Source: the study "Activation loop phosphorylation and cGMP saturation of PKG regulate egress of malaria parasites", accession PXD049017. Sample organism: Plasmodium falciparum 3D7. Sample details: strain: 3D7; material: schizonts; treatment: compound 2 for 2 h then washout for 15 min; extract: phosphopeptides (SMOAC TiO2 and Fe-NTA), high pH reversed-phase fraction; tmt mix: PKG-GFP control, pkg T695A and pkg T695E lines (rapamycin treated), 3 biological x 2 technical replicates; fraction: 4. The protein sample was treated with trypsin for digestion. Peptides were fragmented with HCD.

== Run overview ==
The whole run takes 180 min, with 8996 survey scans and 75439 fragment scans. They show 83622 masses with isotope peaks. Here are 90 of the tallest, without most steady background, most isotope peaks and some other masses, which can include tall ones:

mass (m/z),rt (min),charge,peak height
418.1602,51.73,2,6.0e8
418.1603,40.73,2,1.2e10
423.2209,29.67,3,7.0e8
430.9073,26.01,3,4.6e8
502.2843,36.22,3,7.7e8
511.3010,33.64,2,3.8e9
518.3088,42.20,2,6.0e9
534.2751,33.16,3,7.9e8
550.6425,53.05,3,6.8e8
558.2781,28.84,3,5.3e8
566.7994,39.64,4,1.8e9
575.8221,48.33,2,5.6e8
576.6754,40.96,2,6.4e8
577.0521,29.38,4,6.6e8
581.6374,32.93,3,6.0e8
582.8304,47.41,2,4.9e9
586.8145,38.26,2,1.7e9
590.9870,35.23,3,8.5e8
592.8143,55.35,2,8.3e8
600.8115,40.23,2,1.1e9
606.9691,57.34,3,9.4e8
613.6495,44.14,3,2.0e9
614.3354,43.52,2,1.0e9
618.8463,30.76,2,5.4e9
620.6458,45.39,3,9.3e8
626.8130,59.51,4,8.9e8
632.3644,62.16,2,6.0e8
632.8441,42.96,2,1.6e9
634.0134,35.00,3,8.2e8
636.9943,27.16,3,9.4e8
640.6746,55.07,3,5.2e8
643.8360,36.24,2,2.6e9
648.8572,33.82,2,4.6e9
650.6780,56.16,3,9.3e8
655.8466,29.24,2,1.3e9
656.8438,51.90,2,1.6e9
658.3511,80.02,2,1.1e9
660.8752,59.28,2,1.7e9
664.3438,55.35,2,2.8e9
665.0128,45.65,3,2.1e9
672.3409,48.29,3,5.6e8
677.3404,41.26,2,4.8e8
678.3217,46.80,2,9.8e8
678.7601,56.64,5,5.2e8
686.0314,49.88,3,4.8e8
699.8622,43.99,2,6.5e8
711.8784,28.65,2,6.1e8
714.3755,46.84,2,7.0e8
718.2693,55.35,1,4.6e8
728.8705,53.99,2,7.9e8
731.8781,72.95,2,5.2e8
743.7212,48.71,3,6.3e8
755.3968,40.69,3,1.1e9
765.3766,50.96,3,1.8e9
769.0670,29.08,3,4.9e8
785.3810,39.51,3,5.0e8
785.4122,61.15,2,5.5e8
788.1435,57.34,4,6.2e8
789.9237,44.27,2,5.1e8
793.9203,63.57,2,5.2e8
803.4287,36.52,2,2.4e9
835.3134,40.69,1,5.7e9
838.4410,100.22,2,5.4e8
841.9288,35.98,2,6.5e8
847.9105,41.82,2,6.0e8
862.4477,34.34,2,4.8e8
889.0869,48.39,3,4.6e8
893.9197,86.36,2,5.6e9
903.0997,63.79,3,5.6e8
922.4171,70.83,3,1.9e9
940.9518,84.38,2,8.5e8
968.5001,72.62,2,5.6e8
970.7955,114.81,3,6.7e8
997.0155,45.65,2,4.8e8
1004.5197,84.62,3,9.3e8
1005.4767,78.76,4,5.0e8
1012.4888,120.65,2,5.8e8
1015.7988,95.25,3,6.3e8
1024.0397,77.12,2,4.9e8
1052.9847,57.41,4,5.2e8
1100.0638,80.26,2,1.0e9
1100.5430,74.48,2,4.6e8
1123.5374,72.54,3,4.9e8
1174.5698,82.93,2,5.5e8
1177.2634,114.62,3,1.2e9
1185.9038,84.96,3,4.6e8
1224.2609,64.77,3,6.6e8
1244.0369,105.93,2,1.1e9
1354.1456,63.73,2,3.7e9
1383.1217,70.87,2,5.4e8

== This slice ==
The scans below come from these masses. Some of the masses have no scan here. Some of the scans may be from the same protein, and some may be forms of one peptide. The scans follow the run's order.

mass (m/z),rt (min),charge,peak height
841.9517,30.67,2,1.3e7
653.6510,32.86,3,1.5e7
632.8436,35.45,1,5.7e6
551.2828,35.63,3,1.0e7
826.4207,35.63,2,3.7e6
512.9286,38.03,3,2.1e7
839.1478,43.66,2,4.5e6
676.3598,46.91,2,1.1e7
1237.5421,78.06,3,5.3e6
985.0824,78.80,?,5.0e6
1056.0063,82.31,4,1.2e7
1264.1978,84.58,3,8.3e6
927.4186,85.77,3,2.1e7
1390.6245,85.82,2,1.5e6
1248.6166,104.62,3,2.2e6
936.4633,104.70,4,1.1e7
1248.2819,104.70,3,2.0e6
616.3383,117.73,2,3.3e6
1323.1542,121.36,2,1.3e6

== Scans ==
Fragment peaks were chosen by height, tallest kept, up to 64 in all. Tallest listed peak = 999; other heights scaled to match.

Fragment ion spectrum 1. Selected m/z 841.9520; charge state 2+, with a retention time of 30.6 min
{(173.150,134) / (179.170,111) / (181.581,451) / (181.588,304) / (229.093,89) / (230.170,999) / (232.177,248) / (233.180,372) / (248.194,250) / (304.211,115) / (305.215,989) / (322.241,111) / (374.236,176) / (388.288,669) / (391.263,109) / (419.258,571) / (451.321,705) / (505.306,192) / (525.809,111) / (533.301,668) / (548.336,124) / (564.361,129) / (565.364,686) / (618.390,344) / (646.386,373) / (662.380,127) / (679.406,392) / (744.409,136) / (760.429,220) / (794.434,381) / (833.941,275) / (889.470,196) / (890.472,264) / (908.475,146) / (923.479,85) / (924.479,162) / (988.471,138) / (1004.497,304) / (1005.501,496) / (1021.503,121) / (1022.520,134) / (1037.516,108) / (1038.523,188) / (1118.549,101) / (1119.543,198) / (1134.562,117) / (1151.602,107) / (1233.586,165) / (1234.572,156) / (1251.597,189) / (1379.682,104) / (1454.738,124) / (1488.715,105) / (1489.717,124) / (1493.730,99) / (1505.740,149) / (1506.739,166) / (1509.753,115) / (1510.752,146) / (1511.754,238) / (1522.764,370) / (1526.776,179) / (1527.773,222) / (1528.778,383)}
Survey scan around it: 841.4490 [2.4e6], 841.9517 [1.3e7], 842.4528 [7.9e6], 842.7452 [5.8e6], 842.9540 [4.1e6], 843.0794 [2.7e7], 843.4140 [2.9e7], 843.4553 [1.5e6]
What it could be:
1. (tmtpro)-NNLNEDNNK(tmtpro) (confidence 99%)
From: Transmembrane emp24 domain-containing protein, putative (PF3D7_0422100, Q8IFP5)
Ion assignments: whole tag = 305.22, y_1 = 451.32, y_2 = 565.36, b_2 = 533.30, b_1 = 419.26, y_3 = 679.41, y_4 = 794.43, b_3 = 646.39, a_3 = 618.39, b_6 = 1004.50, b_4 = 760.43, b_5 = 889.47, a_2 = 505.31, y_3-NH3 = 662.38, y_2-NH3 = 548.34, a_1 = 391.26, y_6 = 1037.52, b_7 = 1118.55, y_5 = 923.48

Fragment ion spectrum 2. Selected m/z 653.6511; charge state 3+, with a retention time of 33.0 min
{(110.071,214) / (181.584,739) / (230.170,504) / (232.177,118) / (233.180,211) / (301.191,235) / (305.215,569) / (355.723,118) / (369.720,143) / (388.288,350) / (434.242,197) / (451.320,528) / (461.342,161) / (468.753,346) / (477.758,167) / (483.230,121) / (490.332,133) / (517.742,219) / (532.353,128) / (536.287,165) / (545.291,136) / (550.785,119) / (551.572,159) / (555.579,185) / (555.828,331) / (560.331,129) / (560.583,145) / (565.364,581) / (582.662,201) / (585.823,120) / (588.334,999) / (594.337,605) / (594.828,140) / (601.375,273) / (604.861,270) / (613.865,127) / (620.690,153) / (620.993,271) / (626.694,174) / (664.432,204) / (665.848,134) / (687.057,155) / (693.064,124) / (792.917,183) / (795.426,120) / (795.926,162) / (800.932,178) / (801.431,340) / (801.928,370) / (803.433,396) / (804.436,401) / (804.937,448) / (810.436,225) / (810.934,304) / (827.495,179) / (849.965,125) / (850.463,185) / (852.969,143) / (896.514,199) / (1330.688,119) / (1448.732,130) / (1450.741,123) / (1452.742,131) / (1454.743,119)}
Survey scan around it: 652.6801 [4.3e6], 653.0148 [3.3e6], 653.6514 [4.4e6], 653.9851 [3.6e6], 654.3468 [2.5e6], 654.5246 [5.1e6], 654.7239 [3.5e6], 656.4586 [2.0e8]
What it could be:
1. (tmtpro)-ARS(ph)HES(ph)YVNK(tmtpro) (confidence 99%)
From: Sodium/hydrogen exchanger (PF3D7_1303500, Q8IET0)
Ion assignments: y_2 = 565.36, whole tag = 305.22, y_1 = 451.32, b_3-H3PO4 = 601.38, precursor-H3PO4+++ = 620.99, b_3-H3PO4++ = 301.19, b_6-H3PO4++ = 517.74, immonium H = 110.07, y_3 = 664.43, y_5-H3PO4 = 896.51, b_5-H3PO4++ = 434.24, y_4 = 827.50, b_4-H3PO4++ = 369.72, b_2 = 532.35, b_5++ = 483.23

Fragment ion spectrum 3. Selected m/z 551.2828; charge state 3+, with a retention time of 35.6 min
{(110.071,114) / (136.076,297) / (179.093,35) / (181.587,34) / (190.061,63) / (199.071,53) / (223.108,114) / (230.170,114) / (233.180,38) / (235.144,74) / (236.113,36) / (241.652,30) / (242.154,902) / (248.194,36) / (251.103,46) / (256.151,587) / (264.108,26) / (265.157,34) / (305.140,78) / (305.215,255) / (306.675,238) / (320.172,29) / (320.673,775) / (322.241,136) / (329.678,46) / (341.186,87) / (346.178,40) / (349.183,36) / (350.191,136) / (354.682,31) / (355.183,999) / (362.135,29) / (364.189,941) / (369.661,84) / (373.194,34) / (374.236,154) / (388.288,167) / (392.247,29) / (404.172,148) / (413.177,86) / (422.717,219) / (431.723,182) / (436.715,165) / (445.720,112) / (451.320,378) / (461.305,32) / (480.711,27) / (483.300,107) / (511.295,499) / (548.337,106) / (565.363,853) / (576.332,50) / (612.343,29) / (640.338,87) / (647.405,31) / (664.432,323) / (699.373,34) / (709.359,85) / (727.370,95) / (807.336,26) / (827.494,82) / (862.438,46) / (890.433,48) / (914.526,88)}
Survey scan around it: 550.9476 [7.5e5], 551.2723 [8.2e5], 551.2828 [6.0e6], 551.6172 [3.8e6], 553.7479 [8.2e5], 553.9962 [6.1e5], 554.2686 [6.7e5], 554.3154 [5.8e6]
Relative to scan 2, the neutral mass is about 307.10 Da lighter. The peaks in common include scan 2's y_1, y_2, y_3 and y_4.
What it could be:
1. (tmtpro)-S(ph)HESYVNK(tmtpro) (confidence 99%)
From: Sodium/hydrogen exchanger (PF3D7_1303500, Q8IET0)
Ion assignments: b_4-H3PO4++ = 364.19, y_2 = 565.36, b_3-H3PO4++ = 320.67, b_2-H3PO4++ = 256.15, b_2-H3PO4 = 511.30, y_1 = 451.32, y_3 = 664.43, immonium Y = 136.08, whole tag = 305.22, b_4-H2O++ = 404.17, int SY-CO = 223.11, immonium H = 110.07, b_5-H3PO4++ = 445.72, y_2-NH3 = 548.34, b_4-H3PO4 = 727.37, y_5 = 914.53, b_3-H3PO4 = 640.34, b_4++ = 413.18, b_3++ = 369.66, y_4 = 827.49, b_2++ = 305.14, b_5-H3PO4 = 890.43, int SY = 251.10, y_3-NH3 = 647.41, b_4-H2O = 807.34

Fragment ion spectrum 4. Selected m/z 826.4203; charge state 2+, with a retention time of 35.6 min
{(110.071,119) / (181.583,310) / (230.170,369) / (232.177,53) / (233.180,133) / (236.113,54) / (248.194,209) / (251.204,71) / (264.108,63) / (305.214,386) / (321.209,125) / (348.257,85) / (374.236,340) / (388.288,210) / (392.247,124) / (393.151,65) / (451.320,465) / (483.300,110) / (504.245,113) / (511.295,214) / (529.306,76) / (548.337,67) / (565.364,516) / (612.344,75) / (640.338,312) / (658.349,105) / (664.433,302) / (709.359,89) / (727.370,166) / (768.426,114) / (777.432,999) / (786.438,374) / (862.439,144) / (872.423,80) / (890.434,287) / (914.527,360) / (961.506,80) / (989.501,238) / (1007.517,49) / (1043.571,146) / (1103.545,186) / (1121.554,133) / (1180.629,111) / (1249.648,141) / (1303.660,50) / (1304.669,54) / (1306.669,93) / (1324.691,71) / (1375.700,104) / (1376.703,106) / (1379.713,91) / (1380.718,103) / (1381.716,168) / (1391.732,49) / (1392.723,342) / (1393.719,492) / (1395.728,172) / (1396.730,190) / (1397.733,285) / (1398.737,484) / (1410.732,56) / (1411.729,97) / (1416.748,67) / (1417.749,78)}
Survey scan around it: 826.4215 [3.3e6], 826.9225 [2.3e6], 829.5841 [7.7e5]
The same neutral mass as scan 3, at another charge and at about the same time. Shared peaks include scan 3's y_1, y_2, y_3 and y_5.
What it could be:
1. (tmtpro)-S(ph)HESYVNK(tmtpro) (confidence 95%)
2. (tmtpro)-SHES(ph)YVNK(tmtpro) (confidence 5%)
Too few site-determining ions to place the modification firmly.
From: Sodium/hydrogen exchanger (PF3D7_1303500, Q8IET0)
Ion assignments under the best match: precursor-H3PO4++ = 777.43, y_2 = 565.36, y_1 = 451.32, whole tag = 305.21, y_5 = 914.53, b_3-H3PO4 = 640.34, y_3 = 664.43, b_5-H3PO4 = 890.43, b_6-H3PO4 = 989.50, b_2-H3PO4 = 511.30, b_7-H3PO4 = 1103.55, b_4-H3PO4 = 727.37, y_6 = 1043.57, immonium H = 110.07, y_7 = 1180.63, y_2-NH3 = 548.34

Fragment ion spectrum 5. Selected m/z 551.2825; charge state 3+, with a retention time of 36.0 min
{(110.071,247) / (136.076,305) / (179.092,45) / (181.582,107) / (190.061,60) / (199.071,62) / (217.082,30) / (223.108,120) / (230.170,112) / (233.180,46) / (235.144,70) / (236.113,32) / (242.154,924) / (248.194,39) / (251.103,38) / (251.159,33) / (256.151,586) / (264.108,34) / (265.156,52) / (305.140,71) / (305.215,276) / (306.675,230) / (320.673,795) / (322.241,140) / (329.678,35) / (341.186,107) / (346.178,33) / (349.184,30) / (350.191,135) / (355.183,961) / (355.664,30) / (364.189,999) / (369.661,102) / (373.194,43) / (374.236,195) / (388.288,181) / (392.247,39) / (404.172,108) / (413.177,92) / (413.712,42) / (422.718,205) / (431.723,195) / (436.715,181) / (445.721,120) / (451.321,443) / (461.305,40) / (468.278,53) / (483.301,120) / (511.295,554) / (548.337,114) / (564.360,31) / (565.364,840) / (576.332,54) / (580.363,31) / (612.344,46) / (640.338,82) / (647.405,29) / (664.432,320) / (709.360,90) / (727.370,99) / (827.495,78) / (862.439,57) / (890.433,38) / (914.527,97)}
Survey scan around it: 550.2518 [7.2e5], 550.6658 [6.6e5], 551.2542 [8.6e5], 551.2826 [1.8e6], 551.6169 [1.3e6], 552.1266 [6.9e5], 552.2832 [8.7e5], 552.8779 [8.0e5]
Same neutral mass as scan 4, at another charge and at about the same time. The peaks in common include scan 4's y_1, y_2, y_3 and y_5.
What it could be:
1. (tmtpro)-S(ph)HESYVNK(tmtpro) (confidence 99%)
From: Sodium/hydrogen exchanger (PF3D7_1303500, Q8IET0)
Ion assignments: b_4-H3PO4++ = 364.19, y_2 = 565.36, b_3-H3PO4++ = 320.67, b_2-H3PO4++ = 256.15, b_2-H3PO4 = 511.30, y_1 = 451.32, y_3 = 664.43, immonium Y = 136.08, whole tag = 305.22, immonium H = 110.07, int SY-CO = 223.11, b_5-H3PO4++ = 445.72, y_2-NH3 = 548.34, b_4-H2O++ = 404.17, b_3++ = 369.66, b_4-H3PO4 = 727.37, y_5 = 914.53, b_4++ = 413.18, b_3-H3PO4 = 640.34, y_4 = 827.50, b_2++ = 305.14, int ES-H2O = 199.07, int SY = 251.10, b_5-H3PO4 = 890.43, int ES = 217.08, y_3-NH3 = 647.41

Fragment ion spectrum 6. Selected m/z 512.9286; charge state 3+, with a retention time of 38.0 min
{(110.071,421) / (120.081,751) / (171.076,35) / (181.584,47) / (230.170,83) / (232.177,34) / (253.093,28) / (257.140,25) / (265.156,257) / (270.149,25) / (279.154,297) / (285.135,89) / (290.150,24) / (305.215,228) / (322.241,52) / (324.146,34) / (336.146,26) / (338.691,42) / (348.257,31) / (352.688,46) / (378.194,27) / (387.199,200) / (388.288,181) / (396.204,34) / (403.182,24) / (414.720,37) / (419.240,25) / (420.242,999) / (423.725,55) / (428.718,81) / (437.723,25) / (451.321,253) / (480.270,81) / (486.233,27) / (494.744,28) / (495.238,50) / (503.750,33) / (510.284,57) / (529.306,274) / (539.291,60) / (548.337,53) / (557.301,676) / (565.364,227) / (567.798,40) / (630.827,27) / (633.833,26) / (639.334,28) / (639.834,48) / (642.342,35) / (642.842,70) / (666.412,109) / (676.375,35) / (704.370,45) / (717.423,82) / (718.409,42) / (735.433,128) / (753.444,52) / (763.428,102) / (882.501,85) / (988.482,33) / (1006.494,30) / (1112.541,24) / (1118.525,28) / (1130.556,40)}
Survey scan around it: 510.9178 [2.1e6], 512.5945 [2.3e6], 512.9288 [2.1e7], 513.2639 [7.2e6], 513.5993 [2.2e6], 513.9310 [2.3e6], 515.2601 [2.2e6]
What it could be:
1. (tmtpro)-DHFS(ph)TNK(tmtpro) (confidence 98%)
From: PH domain-containing protein (PF3D7_1019600, Q8IJK6)
Ion assignments: b_1 = 420.24, immonium F = 120.08, b_2 = 557.30, immonium H = 110.07, b_2++ = 279.15, a_2 = 529.31, y_1 = 451.32, whole tag = 305.22, y_2 = 565.36, b_4-H3PO4++ = 387.20, y_4-H3PO4 = 735.43, y_3 = 666.41, int HF = 285.14, y_5-H3PO4 = 882.50, precursor-H3PO4+++ = 480.27, b_2-H2O = 539.29, y_6-H3PO4++ = 510.28, y_2-NH3 = 548.34, b_3++ = 352.69, b_3 = 704.37, a_3 = 676.38, b_6-H3PO4 = 988.48, b_6-H3PO4++ = 494.74, int HF-CO = 257.14, b_2-H2O++ = 270.15, b_5-H3PO4++ = 437.72

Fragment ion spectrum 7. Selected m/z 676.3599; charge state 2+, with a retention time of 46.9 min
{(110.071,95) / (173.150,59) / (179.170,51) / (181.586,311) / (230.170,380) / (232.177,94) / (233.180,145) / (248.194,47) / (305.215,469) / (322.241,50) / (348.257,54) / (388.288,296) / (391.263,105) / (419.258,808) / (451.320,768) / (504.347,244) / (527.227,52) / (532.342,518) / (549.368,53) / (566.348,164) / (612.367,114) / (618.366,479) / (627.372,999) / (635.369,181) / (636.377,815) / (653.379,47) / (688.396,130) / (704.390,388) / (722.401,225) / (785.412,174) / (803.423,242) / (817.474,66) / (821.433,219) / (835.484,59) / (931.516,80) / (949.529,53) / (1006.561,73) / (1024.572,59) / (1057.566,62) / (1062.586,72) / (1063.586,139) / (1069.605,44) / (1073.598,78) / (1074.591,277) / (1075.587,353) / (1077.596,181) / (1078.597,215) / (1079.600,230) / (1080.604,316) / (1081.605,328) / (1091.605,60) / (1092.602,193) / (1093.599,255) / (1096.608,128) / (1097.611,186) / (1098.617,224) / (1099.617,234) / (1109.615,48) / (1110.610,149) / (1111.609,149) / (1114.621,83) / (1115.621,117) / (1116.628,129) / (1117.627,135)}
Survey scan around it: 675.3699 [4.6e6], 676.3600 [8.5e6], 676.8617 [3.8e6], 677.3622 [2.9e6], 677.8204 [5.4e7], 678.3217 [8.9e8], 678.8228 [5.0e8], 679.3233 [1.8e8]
What it could be:
1. (tmtpro)-GGLSS(ph)DK(tmtpro) (confidence 55%)
2. (tmtpro)-GGLS(ph)SDK(tmtpro) (confidence 45%)
Too few site-determining ions to place the modification firmly.
From: Erythrocyte membrane protein 1 (var, A0A191VZB3)
Ion assignments under the best match: precursor-H3PO4++ = 627.37, b_2 = 419.26, y_1 = 451.32, b_3 = 532.34, whole tag = 305.22, a_3 = 504.35, b_6-H3PO4 = 803.42, y_4-H3PO4 = 722.40, y_3-H3PO4 = 635.37, y_2 = 566.35, b_5-H3PO4 = 688.40, a_2 = 391.26, y_5-H3PO4 = 835.48

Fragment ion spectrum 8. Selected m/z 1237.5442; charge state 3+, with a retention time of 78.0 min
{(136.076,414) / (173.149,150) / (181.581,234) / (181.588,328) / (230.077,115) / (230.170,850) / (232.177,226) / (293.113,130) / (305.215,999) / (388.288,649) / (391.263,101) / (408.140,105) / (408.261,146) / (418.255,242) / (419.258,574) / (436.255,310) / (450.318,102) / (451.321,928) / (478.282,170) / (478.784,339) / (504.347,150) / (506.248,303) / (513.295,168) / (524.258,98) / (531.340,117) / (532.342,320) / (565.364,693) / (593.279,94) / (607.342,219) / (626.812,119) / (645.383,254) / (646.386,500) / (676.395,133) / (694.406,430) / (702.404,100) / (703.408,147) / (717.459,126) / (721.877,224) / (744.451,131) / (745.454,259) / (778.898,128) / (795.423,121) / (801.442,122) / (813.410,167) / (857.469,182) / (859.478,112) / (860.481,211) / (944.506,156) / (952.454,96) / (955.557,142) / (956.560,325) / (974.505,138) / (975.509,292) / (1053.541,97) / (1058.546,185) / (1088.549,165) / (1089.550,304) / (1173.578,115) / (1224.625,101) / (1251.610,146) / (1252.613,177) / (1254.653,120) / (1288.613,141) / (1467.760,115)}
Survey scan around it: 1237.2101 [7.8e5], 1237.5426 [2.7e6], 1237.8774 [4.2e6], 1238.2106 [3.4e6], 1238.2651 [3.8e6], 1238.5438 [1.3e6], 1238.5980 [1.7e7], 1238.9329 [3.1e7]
What it could be:
1. (tmtpro)-MK(tmtpro)TEDNDNS(ph)YDEYEDDNSYENK(tmtpro) (confidence 99%)
From: Origin recognition complex subunit 2 (PF3D7_0705300, Q8IC17)
Ion assignments: whole tag = 305.22, y_1 = 451.32, y_2 = 565.36, y_3 = 694.41, immonium Y = 136.08, b_1 = 436.26, b_7++ = 721.88, b_5++ = 607.34, y_6 = 1058.55, y_4 = 857.47, b_9-H3PO4++ = 813.41, y_5 = 944.51, a_1 = 408.26, y_3-H2O = 676.40, b_8++ = 778.90, y_7 = 1173.58, int YDE = 408.14, b_11-H3PO4++ = 952.45

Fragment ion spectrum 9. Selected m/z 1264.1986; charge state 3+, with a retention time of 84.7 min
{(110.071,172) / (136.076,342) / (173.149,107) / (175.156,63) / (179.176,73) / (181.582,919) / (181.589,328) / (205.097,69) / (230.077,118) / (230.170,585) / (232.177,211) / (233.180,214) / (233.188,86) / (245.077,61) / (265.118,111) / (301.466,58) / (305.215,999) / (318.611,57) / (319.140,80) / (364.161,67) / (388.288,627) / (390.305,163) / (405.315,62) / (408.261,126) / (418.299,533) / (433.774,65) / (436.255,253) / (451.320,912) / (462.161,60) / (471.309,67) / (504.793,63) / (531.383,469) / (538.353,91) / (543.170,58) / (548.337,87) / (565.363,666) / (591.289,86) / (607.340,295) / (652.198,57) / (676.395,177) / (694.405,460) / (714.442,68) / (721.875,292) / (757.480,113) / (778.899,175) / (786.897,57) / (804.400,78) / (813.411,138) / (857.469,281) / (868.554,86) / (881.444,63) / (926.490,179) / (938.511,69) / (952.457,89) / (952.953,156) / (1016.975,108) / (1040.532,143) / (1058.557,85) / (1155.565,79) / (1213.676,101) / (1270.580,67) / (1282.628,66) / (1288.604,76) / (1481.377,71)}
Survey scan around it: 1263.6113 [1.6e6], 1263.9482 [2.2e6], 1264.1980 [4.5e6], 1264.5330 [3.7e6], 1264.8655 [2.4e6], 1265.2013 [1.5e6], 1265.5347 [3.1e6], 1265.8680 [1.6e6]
Against scan 8, the neutral mass is about 79.96 Da heavier. Recurring here: that scan's b_1, b_5++, b_7++, b_8++, y_1, y_2, y_3 and y_4.
What it could be:
1. (tmtpro)-MK(tmtpro)TEDNDNS(ph)YDEYEDDNS(ph)YENK(tmtpro) (confidence 99%)
From: Origin recognition complex subunit 2 (PF3D7_0705300, Q8IC17)
Ion assignments: whole tag = 305.22, y_1 = 451.32, y_2 = 565.36, y_3 = 694.41, immonium Y = 136.08, b_5++ = 607.34, b_7++ = 721.88, y_4 = 857.47, b_1 = 436.26, y_5-H3PO4 = 926.49, y_3-H2O = 676.40, b_8++ = 778.90, b_11-H3PO4++ M+1 = 952.95, y_6-H3PO4 = 1040.53, b_9-H3PO4++ = 813.41, a_1 = 408.26, b_12-H3PO4++ = 1016.98, b_5 = 1213.68, b_11-H3PO4++ = 952.46, y_2-NH3 = 548.34, b_2 = 868.55, y_7-H3PO4 = 1155.57, y_8-H3PO4 = 1270.58

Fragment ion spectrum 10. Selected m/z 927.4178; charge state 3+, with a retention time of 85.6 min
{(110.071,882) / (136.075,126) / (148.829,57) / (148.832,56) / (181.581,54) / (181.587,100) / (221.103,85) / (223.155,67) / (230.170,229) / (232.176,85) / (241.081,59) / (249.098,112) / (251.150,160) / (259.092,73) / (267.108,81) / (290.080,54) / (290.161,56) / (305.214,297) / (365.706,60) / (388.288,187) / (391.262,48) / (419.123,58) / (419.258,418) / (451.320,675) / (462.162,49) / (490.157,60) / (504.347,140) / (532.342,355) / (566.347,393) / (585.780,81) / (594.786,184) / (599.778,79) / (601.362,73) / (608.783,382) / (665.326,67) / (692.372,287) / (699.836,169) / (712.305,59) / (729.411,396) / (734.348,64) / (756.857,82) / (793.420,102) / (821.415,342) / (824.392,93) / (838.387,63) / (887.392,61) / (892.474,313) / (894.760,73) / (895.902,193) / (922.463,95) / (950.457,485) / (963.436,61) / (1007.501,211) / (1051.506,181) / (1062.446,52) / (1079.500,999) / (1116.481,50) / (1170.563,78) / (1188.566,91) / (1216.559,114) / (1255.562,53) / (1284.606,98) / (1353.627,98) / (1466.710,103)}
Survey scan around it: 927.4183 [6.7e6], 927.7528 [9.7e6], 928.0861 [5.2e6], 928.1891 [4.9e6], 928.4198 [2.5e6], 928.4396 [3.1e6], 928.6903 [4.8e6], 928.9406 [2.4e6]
What it could be:
1. (tmtpro)-NIC(cam)EEEHLS(ph)NYDYYDK(tmtpro) (confidence 99%)
From: PH domain-containing protein (PF3D7_1019600, Q8IJK6)
Ion assignments: b_6 = 1079.50, immonium H = 110.07, y_1 = 451.32, b_5 = 950.46, b_1 = 419.26, y_3 = 729.41, y_2 = 566.35, b_7++ = 608.78, b_2 = 532.34, b_4 = 821.42, y_4 = 892.47, whole tag = 305.21, b_3 = 692.37, y_5 = 1007.50, b_12-H3PO4++ = 895.90, a_6 = 1051.51, b_9-H3PO4++ = 699.84, int HL = 251.15, a_2 = 504.35, immonium Y = 136.08, b_7 = 1216.56, int EH-H2O = 249.10, y_9-H3PO4 = 1466.71, a_4 = 793.42, y_8-H3PO4 = 1353.63, y_7 = 1284.61, a_5 = 922.46, a_7 = 1188.57, b_10-H3PO4++ = 756.86, y_6++ = 585.78, int EH = 267.11, b_7-H2O++ = 599.78, y_6 = 1170.56, precursor-H3PO4+++ = 894.76, int EE = 259.09, b_8++ = 665.33, int HL-CO = 223.16, b_11-H3PO4++ = 838.39, int EE-H2O = 241.08, int C(cam)EE = 419.12, int C(cam)E = 290.08, b_15-H3PO4++ = 1116.48, a_1 = 391.26

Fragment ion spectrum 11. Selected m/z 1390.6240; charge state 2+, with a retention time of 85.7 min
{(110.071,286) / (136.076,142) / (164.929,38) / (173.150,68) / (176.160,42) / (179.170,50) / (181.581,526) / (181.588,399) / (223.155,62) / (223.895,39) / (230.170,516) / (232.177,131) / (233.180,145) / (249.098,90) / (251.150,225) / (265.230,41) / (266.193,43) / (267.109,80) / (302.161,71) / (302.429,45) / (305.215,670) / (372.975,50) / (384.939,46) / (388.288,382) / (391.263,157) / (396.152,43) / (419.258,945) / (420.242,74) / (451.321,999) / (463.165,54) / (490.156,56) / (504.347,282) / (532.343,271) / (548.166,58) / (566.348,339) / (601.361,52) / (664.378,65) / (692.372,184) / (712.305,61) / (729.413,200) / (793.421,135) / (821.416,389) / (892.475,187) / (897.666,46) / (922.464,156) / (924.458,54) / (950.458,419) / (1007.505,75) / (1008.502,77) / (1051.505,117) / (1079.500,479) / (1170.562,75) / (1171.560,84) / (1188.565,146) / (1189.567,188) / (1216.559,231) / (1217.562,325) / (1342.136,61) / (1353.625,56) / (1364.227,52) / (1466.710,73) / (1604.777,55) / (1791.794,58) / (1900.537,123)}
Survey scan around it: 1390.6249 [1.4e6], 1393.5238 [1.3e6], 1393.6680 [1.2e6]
The same neutral mass as scan 10, in a different charge state and at about the same time. The peaks in common include scan 10's b_6, b_7, y_1, y_2, y_3, y_4, y_5 and y_6.
What it could be:
1. (tmtpro)-NIC(cam)EEEHLS(ph)NYDYYDK(tmtpro) (confidence 99%)
From: PH domain-containing protein (PF3D7_1019600, Q8IJK6)
Ion assignments: y_1 = 451.32, b_1 = 419.26, whole tag = 305.22, b_6 = 1079.50, b_5 = 950.46, b_4 = 821.42, y_2 = 566.35, b_7 M+1 = 1217.56, immonium H = 110.07, a_2 = 504.35, b_2 = 532.34, b_7 = 1216.56, int HL = 251.15, y_3 = 729.41, a_7 M+1 = 1189.57, y_4 = 892.48, b_3 = 692.37, a_1 = 391.26, a_5 = 922.46, a_7 = 1188.57, immonium Y = 136.08, a_4 = 793.42, a_6 = 1051.51, int EH-H2O = 249.10, y_6 M+1 = 1171.56, int EH = 267.11, y_5 M+1 = 1008.50, y_5 = 1007.51, y_6 = 1170.56, y_9-H3PO4 = 1466.71, a_3 = 664.38, int HL-CO = 223.16, int C(cam)EEE = 548.17, y_8-H3PO4 = 1353.63, int EEH = 396.15

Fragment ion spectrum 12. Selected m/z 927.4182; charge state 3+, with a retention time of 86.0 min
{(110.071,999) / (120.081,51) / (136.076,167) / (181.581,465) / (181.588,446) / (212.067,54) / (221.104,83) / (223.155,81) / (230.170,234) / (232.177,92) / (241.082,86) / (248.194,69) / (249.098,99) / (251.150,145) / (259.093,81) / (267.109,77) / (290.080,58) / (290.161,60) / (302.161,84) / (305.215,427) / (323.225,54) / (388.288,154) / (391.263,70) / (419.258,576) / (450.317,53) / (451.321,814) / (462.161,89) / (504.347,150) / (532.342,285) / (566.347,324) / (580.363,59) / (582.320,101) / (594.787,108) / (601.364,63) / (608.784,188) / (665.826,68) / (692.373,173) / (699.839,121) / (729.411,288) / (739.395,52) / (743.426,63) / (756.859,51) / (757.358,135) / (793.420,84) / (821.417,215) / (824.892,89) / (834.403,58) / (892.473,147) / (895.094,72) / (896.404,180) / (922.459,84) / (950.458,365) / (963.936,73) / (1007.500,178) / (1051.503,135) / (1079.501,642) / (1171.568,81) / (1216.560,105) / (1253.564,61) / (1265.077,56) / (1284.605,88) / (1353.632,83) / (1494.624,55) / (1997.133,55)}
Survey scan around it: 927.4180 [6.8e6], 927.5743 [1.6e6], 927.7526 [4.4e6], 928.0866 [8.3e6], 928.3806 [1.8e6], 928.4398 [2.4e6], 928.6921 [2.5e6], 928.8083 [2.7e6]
Same neutral mass as scan 11, at another charge and at about the same time. Recurring here: scan 11's b_5, b_6, b_7, y_1, y_2, y_3, y_4 and y_5.
What it could be:
1. (tmtpro)-NIC(cam)EEEHLS(ph)NYDYYDK(tmtpro) (confidence 99%)
From: PH domain-containing protein (PF3D7_1019600, Q8IJK6)
Ion assignments: immonium H = 110.07, y_1 = 451.32, b_6 = 1079.50, b_1 = 419.26, whole tag = 305.22, b_5 = 950.46, y_2 = 566.35, y_3 = 729.41, b_2 = 532.34, b_4 = 821.42, b_7++ = 608.78, y_5 = 1007.50, b_3 = 692.37, immonium Y = 136.08, a_2 = 504.35, y_4 = 892.47, int HL = 251.15, a_6 = 1051.50, b_9-H3PO4++ = 699.84, b_7 = 1216.56, int EH-H2O = 249.10, y_7 = 1284.61, int EE-H2O = 241.08, a_5 = 922.46, a_4 = 793.42, y_8-H3PO4 = 1353.63, int EE = 259.09, int HL-CO = 223.16, int EH = 267.11, a_1 = 391.26, int C(cam)E = 290.08, b_10-H3PO4++ = 756.86

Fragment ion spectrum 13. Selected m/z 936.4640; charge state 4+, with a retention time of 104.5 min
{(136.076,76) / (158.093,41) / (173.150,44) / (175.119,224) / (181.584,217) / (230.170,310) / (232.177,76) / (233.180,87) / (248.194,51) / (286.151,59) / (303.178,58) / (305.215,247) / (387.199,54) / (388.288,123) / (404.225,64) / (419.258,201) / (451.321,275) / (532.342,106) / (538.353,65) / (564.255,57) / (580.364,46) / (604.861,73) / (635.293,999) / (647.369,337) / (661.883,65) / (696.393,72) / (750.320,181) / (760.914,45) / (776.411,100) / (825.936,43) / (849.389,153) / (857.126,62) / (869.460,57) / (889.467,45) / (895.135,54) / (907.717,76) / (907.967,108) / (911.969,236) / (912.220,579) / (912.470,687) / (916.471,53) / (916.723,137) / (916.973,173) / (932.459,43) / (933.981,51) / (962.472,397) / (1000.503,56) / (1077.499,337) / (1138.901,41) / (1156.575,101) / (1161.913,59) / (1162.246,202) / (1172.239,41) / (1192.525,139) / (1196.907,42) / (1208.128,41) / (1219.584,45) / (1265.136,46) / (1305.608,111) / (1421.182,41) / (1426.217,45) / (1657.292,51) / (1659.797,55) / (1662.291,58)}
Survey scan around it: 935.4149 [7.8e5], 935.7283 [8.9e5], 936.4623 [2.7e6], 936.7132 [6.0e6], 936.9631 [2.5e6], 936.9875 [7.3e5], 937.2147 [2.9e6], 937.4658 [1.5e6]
What it could be:
1. (tmtpro)-NIDEK(tmtpro)NS(ph)EEEEK(tmtpro)LDDIVDAC(cam)TQR (confidence 99%)
From: Origin recognition complex subunit 2 (PF3D7_0705300, Q8IC17)
Ion assignments: y_5 = 635.29, precursor-H3PO4++++ M+2 = 912.47, precursor-H3PO4++++ M+1 = 912.22, y_8 = 962.47, b_3 = 647.37, y_9 = 1077.50, whole tag = 305.22, precursor-H3PO4++++ = 911.97, y_1 = 175.12, b_1 = 419.26, y_6 = 750.32, y_7 = 849.39, y_10 = 1192.53, y_11 = 1305.61, b_2 = 532.34, b_4 = 776.41, b_5++ = 604.86, b_7-H3PO4++ = 696.39, b_6++ = 661.88, y_3 = 404.23, y_2-NH3 = 286.15, y_2 = 303.18, y_4 = 564.26, y_12++ = 869.46, y_3-NH3 = 387.20, y_13++ = 933.98, b_8-H3PO4++ = 760.91, y_1-NH3 = 158.09

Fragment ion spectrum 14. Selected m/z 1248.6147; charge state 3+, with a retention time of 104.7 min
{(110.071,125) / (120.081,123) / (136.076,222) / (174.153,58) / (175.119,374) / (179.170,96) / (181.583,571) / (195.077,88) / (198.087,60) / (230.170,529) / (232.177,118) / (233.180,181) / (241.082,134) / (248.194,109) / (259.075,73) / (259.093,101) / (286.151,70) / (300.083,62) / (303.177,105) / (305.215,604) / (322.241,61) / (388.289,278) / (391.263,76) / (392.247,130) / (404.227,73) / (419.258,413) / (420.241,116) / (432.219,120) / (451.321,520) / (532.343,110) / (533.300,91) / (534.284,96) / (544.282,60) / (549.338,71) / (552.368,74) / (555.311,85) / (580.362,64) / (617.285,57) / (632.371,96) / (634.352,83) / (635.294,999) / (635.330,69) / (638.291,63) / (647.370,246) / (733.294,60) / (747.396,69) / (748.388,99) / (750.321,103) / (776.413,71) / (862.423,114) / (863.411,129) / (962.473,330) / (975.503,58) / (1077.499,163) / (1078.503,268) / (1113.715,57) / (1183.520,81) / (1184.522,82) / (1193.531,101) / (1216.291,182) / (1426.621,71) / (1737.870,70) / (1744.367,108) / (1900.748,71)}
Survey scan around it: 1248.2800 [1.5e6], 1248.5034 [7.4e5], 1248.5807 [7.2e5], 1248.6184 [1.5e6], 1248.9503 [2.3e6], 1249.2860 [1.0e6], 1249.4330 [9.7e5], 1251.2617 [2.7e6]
What it could be:
1. (tmtpro)-NIDEK(tmtpro)NS(ph)EEEEK(tmtpro)LDDIVDAC(cam)TQR via the M+1 peak (confidence 95%)
From: Origin recognition complex subunit 2 (PF3D7_0705300, Q8IC17)
Ion assignments: y_5 = 635.29, whole tag = 305.22, b_1 = 419.26, y_1 = 175.12, y_8 = 962.47, y_9 M+1 = 1078.50, b_3 = 647.37, y_9 = 1077.50, b_2 = 532.34, y_2 = 303.18, y_6 = 750.32, a_1 = 391.26, y_3 = 404.23, b_4 = 776.41, y_2-NH3 = 286.15, y_6-NH3 = 733.29, y_5-H2O = 617.29

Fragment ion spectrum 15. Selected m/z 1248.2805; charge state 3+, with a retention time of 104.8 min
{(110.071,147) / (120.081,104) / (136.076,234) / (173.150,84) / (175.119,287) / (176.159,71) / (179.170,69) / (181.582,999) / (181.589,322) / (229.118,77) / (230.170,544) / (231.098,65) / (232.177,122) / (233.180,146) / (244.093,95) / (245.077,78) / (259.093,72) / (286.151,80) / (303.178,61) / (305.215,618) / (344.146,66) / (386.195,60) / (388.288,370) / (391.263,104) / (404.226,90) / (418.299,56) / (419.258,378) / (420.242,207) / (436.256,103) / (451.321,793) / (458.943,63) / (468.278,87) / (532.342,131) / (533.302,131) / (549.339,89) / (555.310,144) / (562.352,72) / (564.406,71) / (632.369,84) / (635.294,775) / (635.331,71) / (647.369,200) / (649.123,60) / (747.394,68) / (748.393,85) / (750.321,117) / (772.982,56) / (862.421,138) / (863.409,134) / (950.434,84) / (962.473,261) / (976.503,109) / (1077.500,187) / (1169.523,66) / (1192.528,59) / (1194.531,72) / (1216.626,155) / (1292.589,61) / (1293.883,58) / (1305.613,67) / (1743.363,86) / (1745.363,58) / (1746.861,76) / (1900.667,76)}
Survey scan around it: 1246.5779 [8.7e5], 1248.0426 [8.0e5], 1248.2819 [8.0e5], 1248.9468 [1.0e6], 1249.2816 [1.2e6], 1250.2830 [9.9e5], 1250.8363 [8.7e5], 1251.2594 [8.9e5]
Same neutral mass as scan 13, at another charge and at about the same time. The peaks in common include that scan's y_2, y_3, y_5, y_6, y_8, y_9, y_10 and y_11.
What it could be:
1. (tmtpro)-NIDEK(tmtpro)NS(ph)EEEEK(tmtpro)LDDIVDAC(cam)TQR (confidence 98%)
From: Origin recognition complex subunit 2 (PF3D7_0705300, Q8IC17)
Ion assignments: y_5 = 635.29, whole tag = 305.22, b_1 = 419.26, y_1 = 175.12, y_8 = 962.47, b_3 = 647.37, y_9 = 1077.50, b_2 = 532.34, y_6 = 750.32, a_1 = 391.26, y_3 = 404.23, y_2-NH3 = 286.15, y_11 = 1305.61, int LDD = 344.15, y_2 = 303.18, y_10 = 1192.53

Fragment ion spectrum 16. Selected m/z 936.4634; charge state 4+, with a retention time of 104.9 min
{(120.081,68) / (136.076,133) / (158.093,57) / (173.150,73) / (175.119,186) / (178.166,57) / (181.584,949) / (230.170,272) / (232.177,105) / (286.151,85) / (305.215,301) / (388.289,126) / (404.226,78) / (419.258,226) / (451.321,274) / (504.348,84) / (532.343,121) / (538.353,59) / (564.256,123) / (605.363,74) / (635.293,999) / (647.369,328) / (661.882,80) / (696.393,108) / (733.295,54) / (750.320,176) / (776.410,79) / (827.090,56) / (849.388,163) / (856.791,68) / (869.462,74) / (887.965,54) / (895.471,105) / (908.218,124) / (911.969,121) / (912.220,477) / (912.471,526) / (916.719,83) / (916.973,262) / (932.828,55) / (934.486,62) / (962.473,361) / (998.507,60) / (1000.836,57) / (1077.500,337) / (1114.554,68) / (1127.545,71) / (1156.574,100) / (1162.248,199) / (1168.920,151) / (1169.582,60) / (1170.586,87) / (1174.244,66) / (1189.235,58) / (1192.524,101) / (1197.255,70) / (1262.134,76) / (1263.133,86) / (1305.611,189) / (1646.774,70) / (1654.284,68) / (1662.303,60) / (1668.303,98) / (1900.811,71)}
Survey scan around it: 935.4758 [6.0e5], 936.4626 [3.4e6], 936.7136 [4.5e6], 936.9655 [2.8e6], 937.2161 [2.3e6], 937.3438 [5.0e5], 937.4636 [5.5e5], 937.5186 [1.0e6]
Same precursor as scan 13 and at about the same time. Recurring here: that scan's y_5, y_6, y_7, y_8, y_9, y_10, y_11 and y_12++.
What it could be:
1. (tmtpro)-NIDEK(tmtpro)NS(ph)EEEEK(tmtpro)LDDIVDAC(cam)TQR (confidence 99%)
From: Origin recognition complex subunit 2 (PF3D7_0705300, Q8IC17)
Ion assignments: y_5 = 635.29, precursor-H3PO4++++ M+2 = 912.47, precursor-H3PO4++++ M+1 = 912.22, y_8 = 962.47, y_9 = 1077.50, b_3 = 647.37, whole tag = 305.22, b_1 = 419.26, y_11 = 1305.61, y_1 = 175.12, y_6 = 750.32, y_7 = 849.39, y_4 = 564.26, precursor-H3PO4++++ = 911.97, b_2 = 532.34, b_7-H3PO4++ = 696.39, y_10 = 1192.52, y_2-NH3 = 286.15, a_2 = 504.35, b_6++ = 661.88, b_4 = 776.41, y_3 = 404.23, y_12++ = 869.46, y_16++ = 1127.55, y_22-NH3++ = 1654.28, y_14++ = 998.51, y_1-NH3 = 158.09, y_6-NH3 = 733.30

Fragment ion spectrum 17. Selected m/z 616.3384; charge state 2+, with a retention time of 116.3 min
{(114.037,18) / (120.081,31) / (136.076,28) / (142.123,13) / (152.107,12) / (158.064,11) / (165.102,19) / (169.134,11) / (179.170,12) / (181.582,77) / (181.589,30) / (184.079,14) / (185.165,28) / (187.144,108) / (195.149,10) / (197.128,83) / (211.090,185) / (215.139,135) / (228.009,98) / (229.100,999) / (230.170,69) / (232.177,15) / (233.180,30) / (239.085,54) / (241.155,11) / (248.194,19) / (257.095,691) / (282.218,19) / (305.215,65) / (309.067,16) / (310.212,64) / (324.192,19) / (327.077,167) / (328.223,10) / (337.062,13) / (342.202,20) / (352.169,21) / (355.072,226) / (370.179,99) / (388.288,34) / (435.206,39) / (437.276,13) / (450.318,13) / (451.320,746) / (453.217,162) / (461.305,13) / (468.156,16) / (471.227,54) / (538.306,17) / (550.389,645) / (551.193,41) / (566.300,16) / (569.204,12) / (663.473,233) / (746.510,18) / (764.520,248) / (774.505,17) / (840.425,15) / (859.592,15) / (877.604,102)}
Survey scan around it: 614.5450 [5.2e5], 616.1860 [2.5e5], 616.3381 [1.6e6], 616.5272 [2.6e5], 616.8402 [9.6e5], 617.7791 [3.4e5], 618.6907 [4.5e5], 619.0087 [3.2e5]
What it could be: not identified

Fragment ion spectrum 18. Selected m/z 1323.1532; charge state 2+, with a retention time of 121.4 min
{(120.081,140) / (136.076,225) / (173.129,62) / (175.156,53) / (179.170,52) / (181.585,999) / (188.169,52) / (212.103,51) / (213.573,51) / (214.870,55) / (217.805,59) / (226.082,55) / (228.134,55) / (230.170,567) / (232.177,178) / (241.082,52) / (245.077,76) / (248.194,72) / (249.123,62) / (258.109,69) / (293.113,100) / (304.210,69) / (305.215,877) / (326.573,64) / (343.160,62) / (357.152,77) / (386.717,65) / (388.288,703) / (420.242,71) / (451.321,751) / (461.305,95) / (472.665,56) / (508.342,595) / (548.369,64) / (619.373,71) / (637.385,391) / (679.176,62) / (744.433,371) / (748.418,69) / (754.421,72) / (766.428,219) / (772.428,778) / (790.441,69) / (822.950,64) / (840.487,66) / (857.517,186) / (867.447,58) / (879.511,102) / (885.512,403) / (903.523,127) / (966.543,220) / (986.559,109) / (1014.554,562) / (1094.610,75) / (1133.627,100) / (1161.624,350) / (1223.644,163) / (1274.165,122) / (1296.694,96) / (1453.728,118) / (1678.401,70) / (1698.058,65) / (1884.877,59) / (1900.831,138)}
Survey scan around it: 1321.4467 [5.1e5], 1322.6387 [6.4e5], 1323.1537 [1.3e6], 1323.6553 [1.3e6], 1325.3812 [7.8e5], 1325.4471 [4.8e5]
What it could be:
1. (ac)-S(ph)NNK(tmtpro)IEFYEQSLEEGK(tmtpro) (confidence 90%)
2. (ac)-SNNK(tmtpro)IEFY(ph)EQSLEEGK(tmtpro) (confidence 10%)
Too few site-determining ions to place the modification firmly.
From: PH domain-containing protein (PF3D7_1019600, Q8IJK6)
Ion assignments under the best match: whole tag = 305.22, b_4-H3PO4 = 772.43, y_1 = 451.32, y_2 = 508.34, b_6-H3PO4 = 1014.55, b_5-H3PO4 = 885.51, y_3 = 637.39, y_14++ = 1161.62, immonium Y = 136.08, y_6 = 966.54, y_4 = 766.43, y_8 = 1223.64, immonium F = 120.08, precursor-H3PO4++ = 1274.17, b_9-H3PO4 = 1453.73, y_5 = 879.51, int YE = 293.11, y_7 = 1094.61, y_3-H2O = 619.37, int EQ = 258.11, y_4-H2O = 748.42, b_2-H3PO4 = 226.08

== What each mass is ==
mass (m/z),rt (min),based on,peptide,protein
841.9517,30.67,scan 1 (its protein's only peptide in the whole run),(tmtpro)-NNLNEDNNK(tmtpro),"Transmembrane emp24 domain-containing protein, putative (Q8IFP5) (rests on one peptide)"
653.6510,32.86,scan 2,(tmtpro)-ARS(ph)HES(ph)YVNK(tmtpro),Sodium/hydrogen exchanger (Q8IET0)
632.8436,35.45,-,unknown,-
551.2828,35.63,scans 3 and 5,(tmtpro)-S(ph)HESYVNK(tmtpro),Sodium/hydrogen exchanger (Q8IET0)
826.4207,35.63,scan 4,(tmtpro)-S(ph)HESYVNK(tmtpro) (site uncertain),Sodium/hydrogen exchanger (Q8IET0)
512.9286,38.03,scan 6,(tmtpro)-DHFS(ph)TNK(tmtpro),PH domain-containing protein (Q8IJK6)
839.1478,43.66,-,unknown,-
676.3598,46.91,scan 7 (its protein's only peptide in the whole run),(tmtpro)-GGLSS(ph)DK(tmtpro) (site uncertain),var (rests on one peptide)
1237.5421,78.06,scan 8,(tmtpro)-MK(tmtpro)TEDNDNS(ph)YDEYEDDNSYENK(tmtpro),Origin recognition complex subunit 2 (Q8IC17)
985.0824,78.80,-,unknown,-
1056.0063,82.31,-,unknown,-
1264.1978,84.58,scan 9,(tmtpro)-MK(tmtpro)TEDNDNS(ph)YDEYEDDNS(ph)YENK(tmtpro),Origin recognition complex subunit 2 (Q8IC17)
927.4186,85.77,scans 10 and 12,(tmtpro)-NIC(cam)EEEHLS(ph)NYDYYDK(tmtpro),PH domain-containing protein (Q8IJK6)
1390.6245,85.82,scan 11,(tmtpro)-NIC(cam)EEEHLS(ph)NYDYYDK(tmtpro),PH domain-containing protein (Q8IJK6)
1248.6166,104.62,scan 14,(tmtpro)-NIDEK(tmtpro)NS(ph)EEEEK(tmtpro)LDDIVDAC(cam)TQR via the M+1 peak,Origin recognition complex subunit 2 (Q8IC17)
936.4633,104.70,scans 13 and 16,(tmtpro)-NIDEK(tmtpro)NS(ph)EEEEK(tmtpro)LDDIVDAC(cam)TQR,Origin recognition complex subunit 2 (Q8IC17)
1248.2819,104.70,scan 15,(tmtpro)-NIDEK(tmtpro)NS(ph)EEEEK(tmtpro)LDDIVDAC(cam)TQR,Origin recognition complex subunit 2 (Q8IC17)
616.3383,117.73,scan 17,unknown,-
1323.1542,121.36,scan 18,(ac)-S(ph)NNK(tmtpro)IEFYEQSLEEGK(tmtpro) (site uncertain),PH domain-containing protein (Q8IJK6)

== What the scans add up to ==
- Scans 2, 3, 4 and 5: 2 peptides of Sodium/hydrogen exchanger (PF3D7_1303500, Q8IET0). These scans cover residues 1642-1651 of its 1920 residues.
- Scans 6, 10, 11, 12 and 18: 3 peptides of PH domain-containing protein (PF3D7_1019600, Q8IJK6). These scans cover residues 2-17 and 899-921 of its 1210 residues.
- Scans 8, 9, 13, 14, 15 and 16: 2 peptides of Origin recognition complex subunit 2 (PF3D7_0705300, Q8IC17). These scans cover residues 338-359 and 454-476 of its 825 residues.